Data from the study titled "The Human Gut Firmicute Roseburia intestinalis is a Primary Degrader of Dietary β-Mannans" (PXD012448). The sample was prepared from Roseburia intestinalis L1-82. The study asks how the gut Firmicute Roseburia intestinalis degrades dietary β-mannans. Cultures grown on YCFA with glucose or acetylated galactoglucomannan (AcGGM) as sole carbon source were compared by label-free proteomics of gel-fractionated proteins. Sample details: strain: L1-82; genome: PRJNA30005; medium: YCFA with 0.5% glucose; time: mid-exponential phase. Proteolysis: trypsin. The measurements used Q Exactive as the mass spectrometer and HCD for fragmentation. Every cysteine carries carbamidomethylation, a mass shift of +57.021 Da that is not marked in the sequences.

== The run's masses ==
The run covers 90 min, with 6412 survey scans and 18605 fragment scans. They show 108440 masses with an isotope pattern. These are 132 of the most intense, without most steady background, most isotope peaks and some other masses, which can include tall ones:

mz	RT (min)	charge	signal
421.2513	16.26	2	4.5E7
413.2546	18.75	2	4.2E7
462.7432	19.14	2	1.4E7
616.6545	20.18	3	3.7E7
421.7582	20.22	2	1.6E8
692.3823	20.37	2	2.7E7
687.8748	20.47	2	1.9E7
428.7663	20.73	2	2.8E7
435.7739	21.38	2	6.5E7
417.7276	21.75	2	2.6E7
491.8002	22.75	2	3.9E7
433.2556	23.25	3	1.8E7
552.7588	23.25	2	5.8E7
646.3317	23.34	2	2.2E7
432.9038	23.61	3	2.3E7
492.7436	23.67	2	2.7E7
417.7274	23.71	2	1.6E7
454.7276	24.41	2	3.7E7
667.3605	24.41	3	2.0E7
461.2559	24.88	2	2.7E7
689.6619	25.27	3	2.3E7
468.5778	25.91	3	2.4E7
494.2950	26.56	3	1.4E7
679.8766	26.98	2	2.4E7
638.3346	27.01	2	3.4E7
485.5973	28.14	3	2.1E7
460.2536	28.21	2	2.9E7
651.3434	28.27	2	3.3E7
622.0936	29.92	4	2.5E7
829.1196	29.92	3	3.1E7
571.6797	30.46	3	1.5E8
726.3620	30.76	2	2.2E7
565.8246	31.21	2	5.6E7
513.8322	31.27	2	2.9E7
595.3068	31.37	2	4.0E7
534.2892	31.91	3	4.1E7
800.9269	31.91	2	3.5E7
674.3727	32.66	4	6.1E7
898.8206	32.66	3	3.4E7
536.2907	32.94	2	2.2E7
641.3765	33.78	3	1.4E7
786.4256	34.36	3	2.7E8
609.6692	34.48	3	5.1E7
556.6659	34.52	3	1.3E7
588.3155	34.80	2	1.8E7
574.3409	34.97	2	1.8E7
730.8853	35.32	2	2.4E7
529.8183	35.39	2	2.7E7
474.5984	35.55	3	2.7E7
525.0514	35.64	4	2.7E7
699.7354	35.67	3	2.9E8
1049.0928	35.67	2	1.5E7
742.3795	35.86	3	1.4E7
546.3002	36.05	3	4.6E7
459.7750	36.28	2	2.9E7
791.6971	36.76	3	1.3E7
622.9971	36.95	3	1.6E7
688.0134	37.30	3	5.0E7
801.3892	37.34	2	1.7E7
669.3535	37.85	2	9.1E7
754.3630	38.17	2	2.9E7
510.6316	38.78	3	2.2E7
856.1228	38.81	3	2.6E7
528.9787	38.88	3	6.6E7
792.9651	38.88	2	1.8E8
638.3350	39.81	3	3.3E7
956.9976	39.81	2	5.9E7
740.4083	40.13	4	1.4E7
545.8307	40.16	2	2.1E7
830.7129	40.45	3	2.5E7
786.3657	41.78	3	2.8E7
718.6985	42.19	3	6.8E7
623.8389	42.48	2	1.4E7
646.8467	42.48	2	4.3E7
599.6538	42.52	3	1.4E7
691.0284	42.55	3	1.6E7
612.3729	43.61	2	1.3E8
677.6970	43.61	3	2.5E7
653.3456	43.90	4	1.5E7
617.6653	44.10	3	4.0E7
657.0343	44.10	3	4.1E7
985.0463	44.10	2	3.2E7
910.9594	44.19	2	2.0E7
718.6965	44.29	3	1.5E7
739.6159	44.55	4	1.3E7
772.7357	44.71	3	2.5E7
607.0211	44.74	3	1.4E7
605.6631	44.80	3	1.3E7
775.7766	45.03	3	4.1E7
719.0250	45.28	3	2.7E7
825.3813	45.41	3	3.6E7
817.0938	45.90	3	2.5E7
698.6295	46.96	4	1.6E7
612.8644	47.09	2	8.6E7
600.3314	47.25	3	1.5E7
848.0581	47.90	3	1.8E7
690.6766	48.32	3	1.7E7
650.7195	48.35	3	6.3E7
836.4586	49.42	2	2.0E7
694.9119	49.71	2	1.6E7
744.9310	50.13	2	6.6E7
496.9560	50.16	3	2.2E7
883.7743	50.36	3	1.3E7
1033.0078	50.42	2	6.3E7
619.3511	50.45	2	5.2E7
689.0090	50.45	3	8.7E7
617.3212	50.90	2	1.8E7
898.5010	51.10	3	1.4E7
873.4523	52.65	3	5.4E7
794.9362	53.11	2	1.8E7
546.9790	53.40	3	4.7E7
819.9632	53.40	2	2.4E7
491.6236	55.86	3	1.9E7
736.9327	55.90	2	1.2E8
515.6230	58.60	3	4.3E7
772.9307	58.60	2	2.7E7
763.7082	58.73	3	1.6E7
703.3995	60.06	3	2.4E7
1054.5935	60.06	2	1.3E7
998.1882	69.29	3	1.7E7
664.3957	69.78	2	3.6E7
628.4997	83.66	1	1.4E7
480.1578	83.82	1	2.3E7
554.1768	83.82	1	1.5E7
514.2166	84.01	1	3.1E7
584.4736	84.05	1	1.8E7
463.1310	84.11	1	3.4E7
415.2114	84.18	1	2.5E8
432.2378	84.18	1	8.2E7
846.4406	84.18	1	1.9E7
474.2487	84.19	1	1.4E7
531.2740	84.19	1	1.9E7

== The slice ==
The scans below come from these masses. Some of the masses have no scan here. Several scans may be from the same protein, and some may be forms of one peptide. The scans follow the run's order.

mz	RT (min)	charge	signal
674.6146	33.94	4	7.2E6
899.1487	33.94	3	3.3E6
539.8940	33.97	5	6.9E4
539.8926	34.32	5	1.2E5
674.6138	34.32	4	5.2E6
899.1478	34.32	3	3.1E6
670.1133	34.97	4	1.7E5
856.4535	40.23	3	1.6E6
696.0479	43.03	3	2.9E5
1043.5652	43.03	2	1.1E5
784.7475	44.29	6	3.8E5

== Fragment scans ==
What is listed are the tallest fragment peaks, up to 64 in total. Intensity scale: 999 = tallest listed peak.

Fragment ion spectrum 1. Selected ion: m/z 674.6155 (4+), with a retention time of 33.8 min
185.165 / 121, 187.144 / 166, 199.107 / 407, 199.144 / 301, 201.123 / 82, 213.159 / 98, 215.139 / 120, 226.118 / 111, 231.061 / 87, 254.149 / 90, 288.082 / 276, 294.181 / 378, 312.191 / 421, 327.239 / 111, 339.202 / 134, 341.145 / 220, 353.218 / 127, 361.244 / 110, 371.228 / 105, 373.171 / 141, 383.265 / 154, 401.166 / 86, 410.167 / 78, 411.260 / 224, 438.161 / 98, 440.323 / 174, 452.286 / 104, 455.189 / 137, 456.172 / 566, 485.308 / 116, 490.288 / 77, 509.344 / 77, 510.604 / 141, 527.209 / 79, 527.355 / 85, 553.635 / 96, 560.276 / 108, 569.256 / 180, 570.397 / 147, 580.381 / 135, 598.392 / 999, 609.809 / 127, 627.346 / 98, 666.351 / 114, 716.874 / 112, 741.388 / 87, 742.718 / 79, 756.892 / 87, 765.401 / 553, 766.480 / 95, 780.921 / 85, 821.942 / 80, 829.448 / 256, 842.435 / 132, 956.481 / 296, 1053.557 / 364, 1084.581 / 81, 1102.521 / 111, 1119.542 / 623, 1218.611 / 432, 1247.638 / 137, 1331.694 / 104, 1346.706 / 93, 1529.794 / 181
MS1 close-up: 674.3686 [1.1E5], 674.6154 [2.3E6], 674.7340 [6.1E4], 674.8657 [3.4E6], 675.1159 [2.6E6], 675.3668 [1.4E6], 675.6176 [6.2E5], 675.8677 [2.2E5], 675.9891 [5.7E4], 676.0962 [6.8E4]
Peptide candidates:
  KVVISAPAGN(deam)DLPTIVYNTNHETLK (95%)
Source protein: Glyceraldehyde-3-phosphate dehydrogenase (gap, C7GDN3)
Fragment assignments: 361.244: y3; 490.288: y4; 627.346: y5; 741.388: y6; 842.435: y7; 956.481: y8; 1119.542: y9; 560.276: y9++; 1218.611: y10; 609.809: y10++; 1331.694: y11; 666.351: y11++; 716.874: y12++; 1529.794: y13; 765.401: y13++; 510.604: y13+++; 821.942: y14++; 327.239: b3; 440.323: b4; 527.355: b5; 598.392: b6; 766.480: b8; 1053.557: b11; 1102.521: y9-NH3; 756.892: y13-NH3++; 509.344: b5-H2O; 580.381: b6-H2O; 570.397: a6; 185.165: VI-CO internal; 187.144: TI-CO internal; 199.107: PT internal; 199.144: VV internal; 201.123: IS internal; 213.159: VI internal; 215.139: TI internal; 226.118: PAG internal; 231.061: N(deam)D internal; 288.082: GN(deam)D internal; 294.181: LPT-H2O internal; 312.191: LPT internal; 341.145: PAGN(deam) internal; 371.228: VISA internal; 401.166: GN(deam)DL internal; 411.260: PTIV internal; 456.172: PAGN(deam)D internal; 569.256: PAGN(deam)DL internal

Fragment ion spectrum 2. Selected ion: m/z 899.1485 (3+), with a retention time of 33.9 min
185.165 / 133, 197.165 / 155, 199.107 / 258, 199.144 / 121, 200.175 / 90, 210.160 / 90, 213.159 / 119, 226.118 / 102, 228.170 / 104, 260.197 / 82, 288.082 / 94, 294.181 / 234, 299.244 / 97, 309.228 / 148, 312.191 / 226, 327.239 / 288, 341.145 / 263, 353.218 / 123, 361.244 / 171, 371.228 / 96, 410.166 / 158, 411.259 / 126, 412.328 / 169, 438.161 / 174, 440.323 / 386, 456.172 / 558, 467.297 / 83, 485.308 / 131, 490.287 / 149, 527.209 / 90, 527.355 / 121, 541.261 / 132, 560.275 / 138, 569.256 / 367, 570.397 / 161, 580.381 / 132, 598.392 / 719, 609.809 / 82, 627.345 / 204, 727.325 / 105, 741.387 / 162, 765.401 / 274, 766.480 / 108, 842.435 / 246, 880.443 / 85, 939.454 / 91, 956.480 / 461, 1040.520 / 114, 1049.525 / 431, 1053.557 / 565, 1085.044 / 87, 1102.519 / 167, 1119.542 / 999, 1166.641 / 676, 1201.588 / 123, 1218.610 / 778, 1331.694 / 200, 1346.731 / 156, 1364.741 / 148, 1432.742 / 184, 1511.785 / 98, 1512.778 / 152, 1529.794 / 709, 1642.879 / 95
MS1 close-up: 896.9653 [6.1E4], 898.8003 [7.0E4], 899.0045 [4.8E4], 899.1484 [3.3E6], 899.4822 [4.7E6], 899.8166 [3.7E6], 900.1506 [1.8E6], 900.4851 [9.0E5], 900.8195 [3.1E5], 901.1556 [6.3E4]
The same neutral mass as scan 1, in a different charge state and at about the same time. Recurring here: that scan's y8, y9, y9++, y10, y10++, y11, y13 and y13++.
Peptide candidates:
  KVVISAPAGN(deam)DLPTIVYNTNHETLK (90%)
Source protein: Glyceraldehyde-3-phosphate dehydrogenase (gap, C7GDN3)
Fragment assignments: 260.197: y2; 361.244: y3; 490.287: y4; 627.345: y5; 741.387: y6; 842.435: y7; 956.480: y8; 1119.542: y9; 560.275: y9++; 1218.610: y10; 609.809: y10++; 1331.694: y11; 1432.742: y12; 1529.794: y13; 765.401: y13++; 1642.879: y14; 1049.525: y19++; 1085.044: y20++; 228.170: b2; 327.239: b3; 440.323: b4; 527.355: b5; 598.392: b6; 766.480: b8; 1053.557: b11; 1166.641: b12; 1364.741: b14; 939.454: y8-NH3; 1102.519: y9-NH3; 1201.588: y10-NH3; 1511.785: y13-H2O; 1512.778: y13-NH3; 1040.520: y19-H2O++; 210.160: b2-H2O; 309.228: b3-H2O; 580.381: b6-H2O; 1346.731: b14-H2O; 200.175: a2; 299.244: a3; 412.328: a4; 570.397: a6; 185.165: VI-CO internal; 199.107: PT internal; 199.144: VV internal; 213.159: VI internal; 226.118: PAG internal; 288.082: GN(deam)D internal; 294.181: LPT-H2O internal; 312.191: LPT internal; 341.145: PAGN(deam) internal; 371.228: VISA internal; 411.259: PTIV internal; 456.172: PAGN(deam)D internal; 569.256: PAGN(deam)DL internal

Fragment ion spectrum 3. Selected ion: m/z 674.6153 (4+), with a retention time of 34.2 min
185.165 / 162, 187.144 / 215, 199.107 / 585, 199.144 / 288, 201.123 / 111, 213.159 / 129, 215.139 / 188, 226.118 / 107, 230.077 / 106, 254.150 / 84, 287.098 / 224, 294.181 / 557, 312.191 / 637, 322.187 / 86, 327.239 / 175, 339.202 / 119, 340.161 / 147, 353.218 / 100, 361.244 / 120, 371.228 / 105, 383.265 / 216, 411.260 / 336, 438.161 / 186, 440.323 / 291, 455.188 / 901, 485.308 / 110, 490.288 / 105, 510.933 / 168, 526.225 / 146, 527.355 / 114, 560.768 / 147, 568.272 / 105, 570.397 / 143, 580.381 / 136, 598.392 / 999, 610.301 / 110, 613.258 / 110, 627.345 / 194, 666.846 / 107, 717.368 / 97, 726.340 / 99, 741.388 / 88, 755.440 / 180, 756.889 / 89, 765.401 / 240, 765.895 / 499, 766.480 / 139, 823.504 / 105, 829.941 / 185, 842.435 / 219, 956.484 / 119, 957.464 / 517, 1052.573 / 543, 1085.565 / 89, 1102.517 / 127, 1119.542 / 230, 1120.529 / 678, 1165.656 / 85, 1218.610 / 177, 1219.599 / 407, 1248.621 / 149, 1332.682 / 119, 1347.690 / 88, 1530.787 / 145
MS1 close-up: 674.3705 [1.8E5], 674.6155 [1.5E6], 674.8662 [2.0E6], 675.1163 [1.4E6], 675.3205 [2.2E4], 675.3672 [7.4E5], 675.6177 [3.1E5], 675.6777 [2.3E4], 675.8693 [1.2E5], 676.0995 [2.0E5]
Same precursor as scan 1 and at about the same time. A modification may sit on another residue here, which would move the fragments between the two sites. Recurring here: that scan's b5, b6, b8, y3, y4, y5, y6 and y7.
Peptide candidates:
  KVVISAPAGNDLPTIVYN(deam)TNHETLK (99%)
Source protein: Glyceraldehyde-3-phosphate dehydrogenase (gap, C7GDN3)
Fragment assignments: 361.244: y3; 490.288: y4; 627.345: y5; 741.388: y6; 842.435: y7; 957.464: y8; 1120.529: y9; 560.768: y9++; 1219.599: y10; 610.301: y10++; 1332.682: y11; 666.846: y11++; 717.368: y12++; 1530.787: y13; 765.895: y13++; 510.933: y13+++; 327.239: b3; 440.323: b4; 527.355: b5; 598.392: b6; 766.480: b8; 823.504: b9; 1052.573: b11; 1165.656: b12; 1102.517: y9-H2O; 756.889: y13-H2O++; 956.484: y17-H2O++; 580.381: b6-H2O; 570.397: a6; 185.165: VI-CO internal; 187.144: TI-CO internal; 199.107: PT internal; 199.144: VV internal; 201.123: IS internal; 213.159: VI internal; 215.139: TI internal; 226.118: PAG internal; 230.077: ND internal; 287.098: GND internal; 294.181: LPT-H2O internal; 312.191: LPT internal; 340.161: PAGN internal; 371.228: VISA internal; 411.260: PTIV internal; 455.188: PAGND internal; 568.272: PAGNDL internal

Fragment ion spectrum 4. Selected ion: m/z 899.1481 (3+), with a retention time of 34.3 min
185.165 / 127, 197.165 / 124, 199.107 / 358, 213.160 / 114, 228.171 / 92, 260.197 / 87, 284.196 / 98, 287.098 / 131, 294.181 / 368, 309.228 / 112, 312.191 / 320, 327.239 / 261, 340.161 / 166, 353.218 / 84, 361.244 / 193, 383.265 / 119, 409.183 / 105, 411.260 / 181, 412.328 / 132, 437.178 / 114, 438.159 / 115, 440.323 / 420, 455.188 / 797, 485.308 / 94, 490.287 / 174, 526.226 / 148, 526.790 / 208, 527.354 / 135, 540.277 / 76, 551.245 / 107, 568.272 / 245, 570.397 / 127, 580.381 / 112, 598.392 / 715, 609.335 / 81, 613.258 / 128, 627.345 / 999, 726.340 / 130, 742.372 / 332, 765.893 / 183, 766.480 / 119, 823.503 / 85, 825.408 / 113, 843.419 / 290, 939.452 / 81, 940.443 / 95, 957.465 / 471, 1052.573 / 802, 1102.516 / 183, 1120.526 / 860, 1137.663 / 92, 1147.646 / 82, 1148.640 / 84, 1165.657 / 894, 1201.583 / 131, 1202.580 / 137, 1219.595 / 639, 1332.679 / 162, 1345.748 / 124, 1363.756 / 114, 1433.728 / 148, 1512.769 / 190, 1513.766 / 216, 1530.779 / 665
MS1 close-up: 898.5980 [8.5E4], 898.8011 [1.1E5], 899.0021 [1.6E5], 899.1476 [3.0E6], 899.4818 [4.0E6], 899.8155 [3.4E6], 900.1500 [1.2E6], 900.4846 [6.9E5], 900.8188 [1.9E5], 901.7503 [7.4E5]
The same precursor as scan 2 and at about the same time. A modification may sit on another residue here, which would move the fragments between the two sites. Recurring here: that scan's b4, b5, b6, b8, y2, y3, y4 and y5.
Peptide candidates:
  KVVISAPAGNDLPTIVYNTN(deam)HETLK (99%)
Source protein: Glyceraldehyde-3-phosphate dehydrogenase (gap, C7GDN3)
Fragment assignments: 260.197: y2; 361.244: y3; 490.287: y4; 627.345: y5; 742.372: y6; 843.419: y7; 957.465: y8; 1120.526: y9; 1219.595: y10; 1332.679: y11; 1433.728: y12; 1530.779: y13; 765.893: y13++; 228.171: b2; 327.239: b3; 440.323: b4; 527.354: b5; 598.392: b6; 766.480: b8; 823.503: b9; 1052.573: b11; 526.790: b11++; 1165.657: b12; 1363.756: b14; 609.335: y5-H2O; 825.408: y7-H2O; 939.452: y8-H2O; 940.443: y8-NH3; 1102.516: y9-H2O; 1201.583: y10-H2O; 1512.769: y13-H2O; 309.228: b3-H2O; 580.381: b6-H2O; 1147.646: b12-H2O; 1148.640: b12-NH3; 1345.748: b14-H2O; 412.328: a4; 570.397: a6; 1137.663: a12; 185.165: VI-CO internal; 199.107: PT internal; 213.160: VI internal; 287.098: GND internal; 294.181: LPT-H2O internal; 312.191: LPT internal; 340.161: PAGN internal; 411.260: PTIV internal; 455.188: PAGND internal; 568.272: PAGNDL internal; 1202.580: y10-H2O iso1; 1513.766: y13-H2O iso1

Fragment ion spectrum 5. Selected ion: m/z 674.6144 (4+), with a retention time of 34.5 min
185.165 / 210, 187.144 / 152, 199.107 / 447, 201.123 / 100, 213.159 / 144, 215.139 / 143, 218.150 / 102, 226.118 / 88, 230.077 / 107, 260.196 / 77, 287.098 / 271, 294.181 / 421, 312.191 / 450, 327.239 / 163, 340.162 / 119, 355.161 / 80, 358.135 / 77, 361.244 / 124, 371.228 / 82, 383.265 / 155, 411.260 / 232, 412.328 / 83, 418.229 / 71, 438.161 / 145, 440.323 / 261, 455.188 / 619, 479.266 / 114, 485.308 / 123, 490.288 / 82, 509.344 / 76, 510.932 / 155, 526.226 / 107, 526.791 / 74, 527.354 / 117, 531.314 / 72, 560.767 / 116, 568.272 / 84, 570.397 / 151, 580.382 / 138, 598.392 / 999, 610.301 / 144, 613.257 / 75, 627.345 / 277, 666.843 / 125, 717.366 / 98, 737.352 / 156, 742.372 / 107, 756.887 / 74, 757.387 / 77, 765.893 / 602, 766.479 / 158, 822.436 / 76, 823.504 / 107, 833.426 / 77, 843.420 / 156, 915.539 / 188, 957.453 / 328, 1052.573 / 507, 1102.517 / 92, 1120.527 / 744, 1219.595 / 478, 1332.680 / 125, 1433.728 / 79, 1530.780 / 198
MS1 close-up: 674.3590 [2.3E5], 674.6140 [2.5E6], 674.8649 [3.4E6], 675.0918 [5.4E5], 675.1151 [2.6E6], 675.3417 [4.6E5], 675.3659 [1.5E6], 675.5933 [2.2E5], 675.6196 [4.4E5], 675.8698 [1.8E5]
Same precursor as scan 3 and at about the same time. A modification may sit on another residue here, which would move the fragments between the two sites. Shared peaks include scan 3's y10, y10++, y11, y11++, y12++, y13, y13++ and y13+++.
Peptide candidates:
  KVVISAPAGNDLPTIVYNTN(deam)HETLK (98%)
Source protein: Glyceraldehyde-3-phosphate dehydrogenase (gap, C7GDN3)
Fragment assignments: 260.196: y2; 361.244: y3; 490.288: y4; 627.345: y5; 742.372: y6; 843.420: y7; 1120.527: y9; 560.767: y9++; 1219.595: y10; 610.301: y10++; 1332.680: y11; 666.843: y11++; 1433.728: y12; 717.366: y12++; 1530.780: y13; 765.893: y13++; 510.932: y13+++; 822.436: y14++; 327.239: b3; 440.323: b4; 527.354: b5; 598.392: b6; 766.479: b8; 823.504: b9; 1052.573: b11; 526.791: b11++; 1102.517: y9-H2O; 756.887: y13-H2O++; 757.387: y13-NH3++; 509.344: b5-H2O; 580.382: b6-H2O; 412.328: a4; 570.397: a6; 185.165: VI-CO internal; 187.144: TI-CO internal; 199.107: PT internal; 201.123: IS internal; 213.159: VI internal; 215.139: TI internal; 226.118: PAG internal; 230.077: ND internal; 287.098: GND internal; 294.181: LPT-H2O internal; 312.191: LPT internal; 340.162: PAGN internal; 358.135: AGND internal; 371.228: VISA internal; 411.260: PTIV internal; 455.188: PAGND internal; 568.272: PAGNDL internal

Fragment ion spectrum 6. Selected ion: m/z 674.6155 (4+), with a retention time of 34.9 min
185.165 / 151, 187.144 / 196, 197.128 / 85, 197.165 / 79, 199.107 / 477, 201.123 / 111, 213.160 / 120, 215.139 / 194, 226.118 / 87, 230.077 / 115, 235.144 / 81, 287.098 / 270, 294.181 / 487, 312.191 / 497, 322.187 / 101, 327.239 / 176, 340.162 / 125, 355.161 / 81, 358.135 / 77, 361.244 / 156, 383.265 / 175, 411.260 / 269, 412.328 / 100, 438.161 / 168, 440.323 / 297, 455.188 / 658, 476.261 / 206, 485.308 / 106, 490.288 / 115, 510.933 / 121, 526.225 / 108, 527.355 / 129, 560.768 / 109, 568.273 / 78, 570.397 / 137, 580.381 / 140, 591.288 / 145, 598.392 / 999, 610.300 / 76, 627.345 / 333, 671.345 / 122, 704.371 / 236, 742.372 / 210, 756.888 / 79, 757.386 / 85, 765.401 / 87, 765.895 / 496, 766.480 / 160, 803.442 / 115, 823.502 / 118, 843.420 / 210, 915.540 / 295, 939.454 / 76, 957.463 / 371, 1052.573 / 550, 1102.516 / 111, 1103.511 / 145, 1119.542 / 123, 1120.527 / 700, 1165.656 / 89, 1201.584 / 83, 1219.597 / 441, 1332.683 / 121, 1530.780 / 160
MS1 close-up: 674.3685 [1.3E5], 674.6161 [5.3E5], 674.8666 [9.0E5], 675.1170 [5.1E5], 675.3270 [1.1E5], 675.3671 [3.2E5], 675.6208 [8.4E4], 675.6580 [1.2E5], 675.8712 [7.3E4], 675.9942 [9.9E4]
The same precursor as scan 1. A modification may sit on another residue here, which would move the fragments between the two sites. Recurring here: that scan's b3, b4, b5, b6, b8, y3, y4 and y5.
Peptide candidates:
  KVVISAPAGNDLPTIVYNTN(deam)HETLK (99%)
Source protein: Glyceraldehyde-3-phosphate dehydrogenase (gap, C7GDN3)
Fragment assignments: 361.244: y3; 490.288: y4; 627.345: y5; 742.372: y6; 843.420: y7; 957.463: y8; 1120.527: y9; 560.768: y9++; 1219.597: y10; 610.300: y10++; 1332.683: y11; 1530.780: y13; 765.895: y13++; 510.933: y13+++; 327.239: b3; 440.323: b4; 527.355: b5; 598.392: b6; 766.480: b8; 823.502: b9; 1052.573: b11; 1165.656: b12; 939.454: y8-H2O; 1102.516: y9-H2O; 1201.584: y10-H2O; 756.888: y13-H2O++; 757.386: y13-NH3++; 580.381: b6-H2O; 412.328: a4; 570.397: a6; 185.165: VI-CO internal; 187.144: TI-CO internal; 197.128: TI-H2O internal; 199.107: PT internal; 201.123: IS internal; 213.160: VI internal; 215.139: TI internal; 226.118: PAG internal; 230.077: ND internal; 287.098: GND internal; 294.181: LPT-H2O internal; 312.191: LPT internal; 340.162: PAGN internal; 358.135: AGND internal; 411.260: PTIV internal; 455.188: PAGND internal; 568.273: PAGNDL internal; 1103.511: y9-H2O iso1

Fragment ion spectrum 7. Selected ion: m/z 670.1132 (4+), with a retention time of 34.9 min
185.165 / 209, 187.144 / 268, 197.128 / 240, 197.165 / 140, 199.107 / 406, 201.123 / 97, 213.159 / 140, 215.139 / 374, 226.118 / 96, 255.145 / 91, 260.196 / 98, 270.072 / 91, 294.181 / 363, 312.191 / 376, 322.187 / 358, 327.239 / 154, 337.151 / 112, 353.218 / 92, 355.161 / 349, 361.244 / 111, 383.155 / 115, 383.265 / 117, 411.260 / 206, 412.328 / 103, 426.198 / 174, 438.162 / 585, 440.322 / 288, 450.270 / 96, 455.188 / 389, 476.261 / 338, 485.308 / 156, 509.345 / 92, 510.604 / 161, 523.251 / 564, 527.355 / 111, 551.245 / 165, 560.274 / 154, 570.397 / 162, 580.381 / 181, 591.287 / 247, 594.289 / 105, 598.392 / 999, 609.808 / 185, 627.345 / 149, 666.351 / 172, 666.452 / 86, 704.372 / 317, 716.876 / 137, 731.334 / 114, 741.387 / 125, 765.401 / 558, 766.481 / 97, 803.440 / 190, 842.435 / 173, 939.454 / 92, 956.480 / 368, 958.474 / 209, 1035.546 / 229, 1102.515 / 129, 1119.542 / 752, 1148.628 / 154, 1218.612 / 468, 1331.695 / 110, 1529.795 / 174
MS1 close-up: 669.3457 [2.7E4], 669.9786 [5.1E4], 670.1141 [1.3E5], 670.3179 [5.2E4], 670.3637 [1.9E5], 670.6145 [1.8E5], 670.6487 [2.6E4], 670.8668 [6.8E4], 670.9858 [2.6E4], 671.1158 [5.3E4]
Against scan 4, this peptide measures about 18.00 Da lighter. The peaks in common include scan 4's b3, b4, b5, b6, b8, y2, y3 and y5.
Peptide candidates:
  KVVISAPAGN(-nh3)DLPTIVYNTNHETLK (70%)
Source protein: Glyceraldehyde-3-phosphate dehydrogenase (gap, C7GDN3), if the peptide is right
Fragment assignments: 260.196: y2; 361.244: y3; 627.345: y5; 741.387: y6; 842.435: y7; 956.480: y8; 1119.542: y9; 560.274: y9++; 1218.612: y10; 609.808: y10++; 1331.695: y11; 666.351: y11++; 716.876: y12++; 1529.795: y13; 765.401: y13++; 510.604: y13+++; 327.239: b3; 440.322: b4; 527.355: b5; 598.392: b6; 766.481: b8; 1035.546: b11; 1148.628: b12; 939.454: y8-NH3; 1102.515: y9-NH3; 509.345: b5-H2O; 580.381: b6-H2O; 412.328: a4; 570.397: a6; 185.165: VI-CO internal; 187.144: TI-CO internal; 197.128: TI-H2O internal; 199.107: PT internal; 201.123: IS internal; 213.159: VI internal; 215.139: TI internal; 226.118: PAG internal; 270.072: GN(-nh3)D internal; 294.181: LPT-H2O internal; 312.191: LPT internal; 383.155: GN(-nh3)DL internal; 411.260: PTIV internal; 438.162: PAGN(-nh3)D internal; 551.245: PAGN(-nh3)DL internal

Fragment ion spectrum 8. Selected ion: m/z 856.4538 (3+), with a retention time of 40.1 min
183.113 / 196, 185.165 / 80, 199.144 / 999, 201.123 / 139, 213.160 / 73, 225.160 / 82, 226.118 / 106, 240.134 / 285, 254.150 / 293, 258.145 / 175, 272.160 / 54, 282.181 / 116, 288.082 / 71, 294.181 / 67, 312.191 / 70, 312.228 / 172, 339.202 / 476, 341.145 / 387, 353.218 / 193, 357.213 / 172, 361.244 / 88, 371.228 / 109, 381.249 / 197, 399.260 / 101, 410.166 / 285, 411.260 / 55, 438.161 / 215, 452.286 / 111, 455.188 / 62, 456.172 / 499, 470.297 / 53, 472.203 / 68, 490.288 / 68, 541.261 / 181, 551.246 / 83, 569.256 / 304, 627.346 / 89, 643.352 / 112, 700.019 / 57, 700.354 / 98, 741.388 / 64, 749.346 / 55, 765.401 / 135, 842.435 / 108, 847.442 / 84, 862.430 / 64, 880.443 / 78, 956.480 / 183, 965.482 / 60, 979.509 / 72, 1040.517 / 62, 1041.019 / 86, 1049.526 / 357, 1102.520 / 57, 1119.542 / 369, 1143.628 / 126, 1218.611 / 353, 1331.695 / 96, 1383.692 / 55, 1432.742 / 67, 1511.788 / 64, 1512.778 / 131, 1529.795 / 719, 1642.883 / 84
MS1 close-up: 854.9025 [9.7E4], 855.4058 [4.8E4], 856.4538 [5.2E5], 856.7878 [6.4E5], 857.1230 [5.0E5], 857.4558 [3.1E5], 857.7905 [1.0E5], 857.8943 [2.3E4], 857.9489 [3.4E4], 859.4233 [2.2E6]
Against scan 4, this peptide measures about 128.08 Da lighter. The peaks in common include scan 4's y3, y4 and y5. Moved by the same mass: that scan's b6 to 470.297 (b5 here).
Peptide candidates:
  VVISAPAGN(deam)DLPTIVYNTNHETLK (95%)
Source protein: Glyceraldehyde-3-phosphate dehydrogenase (gap, C7GDN3)
Fragment assignments: 361.244: y3; 490.288: y4; 627.346: y5; 741.388: y6; 842.435: y7; 956.480: y8; 1119.542: y9; 1218.611: y10; 1331.695: y11; 1432.742: y12; 1529.795: y13; 765.401: y13++; 1642.883: y14; 965.482: y17++; 1049.526: y19++; 199.144: b2; 312.228: b3; 399.260: b4; 470.297: b5; 1102.520: y9-NH3; 1511.788: y13-H2O; 1512.778: y13-NH3; 1040.517: y19-H2O++; 1041.019: y19-NH3++; 381.249: b4-H2O; 452.286: b5-H2O; 183.113: IS-H2O internal; 185.165: VI-CO internal; 201.123: IS internal; 213.160: VI internal; 226.118: PAG internal; 240.134: APA internal; 254.150: ISA-H2O internal; 272.160: ISA internal; 288.082: GN(deam)D internal; 294.181: LPT-H2O internal; 312.191: LPT internal; 341.145: PAGN(deam) internal; 371.228: VISA internal; 411.260: PTIV internal; 456.172: PAGN(deam)D internal; 569.256: PAGN(deam)DL internal

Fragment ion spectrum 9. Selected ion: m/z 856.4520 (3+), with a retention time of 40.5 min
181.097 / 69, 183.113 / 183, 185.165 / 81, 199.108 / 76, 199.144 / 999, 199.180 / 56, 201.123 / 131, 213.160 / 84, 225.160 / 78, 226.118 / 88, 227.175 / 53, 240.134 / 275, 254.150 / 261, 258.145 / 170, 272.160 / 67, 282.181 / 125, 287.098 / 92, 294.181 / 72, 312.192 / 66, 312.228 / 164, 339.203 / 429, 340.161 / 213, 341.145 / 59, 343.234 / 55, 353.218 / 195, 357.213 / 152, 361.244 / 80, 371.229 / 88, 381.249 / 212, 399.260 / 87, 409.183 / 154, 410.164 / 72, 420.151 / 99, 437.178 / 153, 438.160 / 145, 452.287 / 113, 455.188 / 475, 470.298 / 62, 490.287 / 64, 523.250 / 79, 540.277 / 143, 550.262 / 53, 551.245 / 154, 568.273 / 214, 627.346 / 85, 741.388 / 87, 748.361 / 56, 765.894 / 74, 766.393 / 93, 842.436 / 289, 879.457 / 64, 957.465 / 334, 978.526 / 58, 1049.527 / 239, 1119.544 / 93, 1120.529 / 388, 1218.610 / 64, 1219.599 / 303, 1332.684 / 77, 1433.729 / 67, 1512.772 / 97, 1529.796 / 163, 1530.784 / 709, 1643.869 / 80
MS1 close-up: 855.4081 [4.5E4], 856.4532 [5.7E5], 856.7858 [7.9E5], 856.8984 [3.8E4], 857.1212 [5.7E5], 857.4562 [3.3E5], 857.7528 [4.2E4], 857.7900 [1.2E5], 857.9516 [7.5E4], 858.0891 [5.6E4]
The same precursor as scan 8 and at about the same time. A modification may sit on another residue here, which would move the fragments between the two sites. The peaks in common include scan 8's b4, b5, y3, y4, y5, y6, y7 and y19++.
Peptide candidates:
  VVISAPAGNDLPTIVYN(deam)TNHETLK (99%)
Source protein: Glyceraldehyde-3-phosphate dehydrogenase (gap, C7GDN3)
Fragment assignments: 361.244: y3; 490.287: y4; 627.346: y5; 741.388: y6; 842.436: y7; 957.465: y8; 1120.529: y9; 1219.599: y10; 1332.684: y11; 1433.729: y12; 1530.784: y13; 765.894: y13++; 1643.869: y14; 1049.527: y19++; 199.144: b2; 312.228: b3; 399.260: b4; 470.298: b5; 343.234: y3-H2O; 1512.772: y13-H2O; 381.249: b4-H2O; 452.287: b5-H2O; 181.097: PT-H2O internal; 183.113: IS-H2O internal; 185.165: VI-CO internal; 199.108: PT internal; 201.123: IS internal; 213.160: VI internal; 226.118: PAG internal; 240.134: APA internal; 254.150: ISA-H2O internal; 272.160: ISA internal; 287.098: GND internal; 294.181: LPT-H2O internal; 312.192: LPT internal; 340.161: PAGN internal; 371.229: VISA internal; 455.188: PAGND internal; 568.273: PAGNDL internal; 766.393: y13++ iso1

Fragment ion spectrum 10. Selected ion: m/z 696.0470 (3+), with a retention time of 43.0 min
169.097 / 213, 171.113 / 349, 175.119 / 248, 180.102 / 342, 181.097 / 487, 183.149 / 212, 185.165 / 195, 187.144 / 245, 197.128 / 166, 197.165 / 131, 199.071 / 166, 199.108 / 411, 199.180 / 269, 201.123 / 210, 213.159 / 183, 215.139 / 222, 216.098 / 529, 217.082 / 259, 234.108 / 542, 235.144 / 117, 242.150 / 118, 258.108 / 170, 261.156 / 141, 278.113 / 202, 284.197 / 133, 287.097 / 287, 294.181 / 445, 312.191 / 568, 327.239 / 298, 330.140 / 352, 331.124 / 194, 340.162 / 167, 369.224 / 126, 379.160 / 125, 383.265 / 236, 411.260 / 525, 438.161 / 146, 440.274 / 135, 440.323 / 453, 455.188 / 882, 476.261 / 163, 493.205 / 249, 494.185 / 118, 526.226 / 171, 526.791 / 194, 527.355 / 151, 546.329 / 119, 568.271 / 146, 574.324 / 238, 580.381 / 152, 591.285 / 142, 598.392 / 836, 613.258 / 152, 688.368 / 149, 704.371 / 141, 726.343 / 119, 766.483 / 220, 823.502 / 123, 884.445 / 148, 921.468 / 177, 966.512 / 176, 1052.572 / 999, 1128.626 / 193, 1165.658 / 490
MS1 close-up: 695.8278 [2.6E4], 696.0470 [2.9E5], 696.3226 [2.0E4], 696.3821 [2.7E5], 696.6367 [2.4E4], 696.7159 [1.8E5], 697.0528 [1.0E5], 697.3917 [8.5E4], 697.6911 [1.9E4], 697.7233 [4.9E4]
Against scan 4, the neutral mass is about 609.30 Da lighter. Shared peaks include scan 4's b4, b5, b6, b8, b9, b11, b11++ and b12. Moved by the same mass: scan 4's y13 to 921.468 (y8 here).
Peptide candidates:
  KVVISAPAGNDLPTIVYNTN (90%)
Source protein: Glyceraldehyde-3-phosphate dehydrogenase (gap, C7GDN3)
Fragment assignments: 234.108: y2; 921.468: y8; 327.239: b3; 440.323: b4; 527.355: b5; 598.392: b6; 766.483: b8; 823.502: b9; 1052.572: b11; 526.791: b11++; 1165.658: b12; 216.098: y2-H2O; 217.082: y2-NH3; 330.140: y3-H2O; 331.124: y3-NH3; 493.205: y4-H2O; 494.185: y4-NH3; 580.381: b6-H2O; 574.324: b12-H2O++; 287.097: GND internal; 294.181: LPT-H2O internal; 312.191: LPT internal; 340.162: PAGN internal; 379.160: YNT internal; 411.260: PTIV internal; 455.188: PAGND internal; 568.271: PAGNDL internal; 688.368: PTIVYN internal

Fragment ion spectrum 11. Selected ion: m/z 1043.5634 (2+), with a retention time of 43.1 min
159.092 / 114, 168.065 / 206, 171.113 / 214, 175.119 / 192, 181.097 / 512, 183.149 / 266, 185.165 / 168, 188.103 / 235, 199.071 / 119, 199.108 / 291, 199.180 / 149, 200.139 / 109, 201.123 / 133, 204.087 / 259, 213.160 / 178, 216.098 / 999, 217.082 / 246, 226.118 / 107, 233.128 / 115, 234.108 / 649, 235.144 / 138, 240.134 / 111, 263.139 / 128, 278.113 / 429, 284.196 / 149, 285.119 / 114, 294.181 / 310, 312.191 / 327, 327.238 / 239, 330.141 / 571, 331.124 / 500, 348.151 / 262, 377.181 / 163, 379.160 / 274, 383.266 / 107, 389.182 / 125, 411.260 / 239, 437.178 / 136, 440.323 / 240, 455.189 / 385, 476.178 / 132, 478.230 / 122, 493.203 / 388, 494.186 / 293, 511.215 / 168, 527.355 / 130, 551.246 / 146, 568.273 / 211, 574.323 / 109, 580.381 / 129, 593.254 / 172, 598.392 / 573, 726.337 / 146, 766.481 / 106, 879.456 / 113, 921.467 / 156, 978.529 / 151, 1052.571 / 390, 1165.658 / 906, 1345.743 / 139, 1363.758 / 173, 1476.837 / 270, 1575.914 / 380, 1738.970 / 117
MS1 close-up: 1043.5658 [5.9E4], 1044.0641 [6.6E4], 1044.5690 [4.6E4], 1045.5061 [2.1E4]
Same neutral mass as scan 10, in a different charge state and at about the same time. Recurring here: scan 10's b4, b5, b6, b8, b11, b12, y2 and y8.
Peptide candidates:
  KVVISAPAGNDLPTIVYNTN (99%)
Source protein: Glyceraldehyde-3-phosphate dehydrogenase (gap, C7GDN3)
Fragment assignments: 234.108: y2; 348.151: y3; 511.215: y4; 921.467: y8; 327.238: b3; 440.323: b4; 527.355: b5; 598.392: b6; 766.481: b8; 1052.571: b11; 1165.658: b12; 1363.758: b14; 1476.837: b15; 1575.914: b16; 1738.970: b17; 216.098: y2-H2O; 217.082: y2-NH3; 330.141: y3-H2O; 331.124: y3-NH3; 493.203: y4-H2O; 494.186: y4-NH3; 593.254: y5-NH3; 580.381: b6-H2O; 574.323: b12-H2O++; 1345.743: b14-H2O; 171.113: PT-CO internal; 181.097: PT-H2O internal; 185.165: VI-CO internal; 199.108: PT internal; 201.123: IS internal; 213.160: VI internal; 226.118: PAG internal; 235.144: VY-CO internal; 240.134: APA internal; 263.139: VY internal; 278.113: YN internal; 294.181: LPT-H2O internal; 312.191: LPT internal; 377.181: VYN internal; 379.160: YNT internal; 411.260: PTIV internal; 455.189: PAGND internal; 478.230: VYNT internal; 568.273: PAGNDL internal

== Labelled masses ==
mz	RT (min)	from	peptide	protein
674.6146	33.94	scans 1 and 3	KVVISAPAGNDLPTIVYN(deam)TNHETLK	gap
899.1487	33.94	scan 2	KVVISAPAGN(deam)DLPTIVYNTNHETLK	gap
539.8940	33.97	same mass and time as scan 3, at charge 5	KVVISAPAGNDLPTIVYN(deam)TNHETLK	gap
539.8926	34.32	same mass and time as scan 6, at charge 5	KVVISAPAGNDLPTIVYNTN(deam)HETLK	gap
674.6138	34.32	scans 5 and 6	KVVISAPAGNDLPTIVYNTN(deam)HETLK	gap
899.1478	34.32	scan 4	KVVISAPAGNDLPTIVYNTN(deam)HETLK	gap
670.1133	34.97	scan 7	KVVISAPAGN(-nh3)DLPTIVYNTNHETLK (uncertain)	gap, if the peptide is right
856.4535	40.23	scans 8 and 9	VVISAPAGNDLPTIVYN(deam)TNHETLK	gap
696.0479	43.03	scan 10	KVVISAPAGNDLPTIVYNTN	gap
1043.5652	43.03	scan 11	KVVISAPAGNDLPTIVYNTN	gap
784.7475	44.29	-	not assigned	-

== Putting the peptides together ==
- Scans 1, 2, 3, 4, 5, 6, 8, 9, 10 and 11: 3 peptides of Glyceraldehyde-3-phosphate dehydrogenase (gap, C7GDN3). These scans cover residues 118-142 of its 338 residues. Scan 7 may belong here too.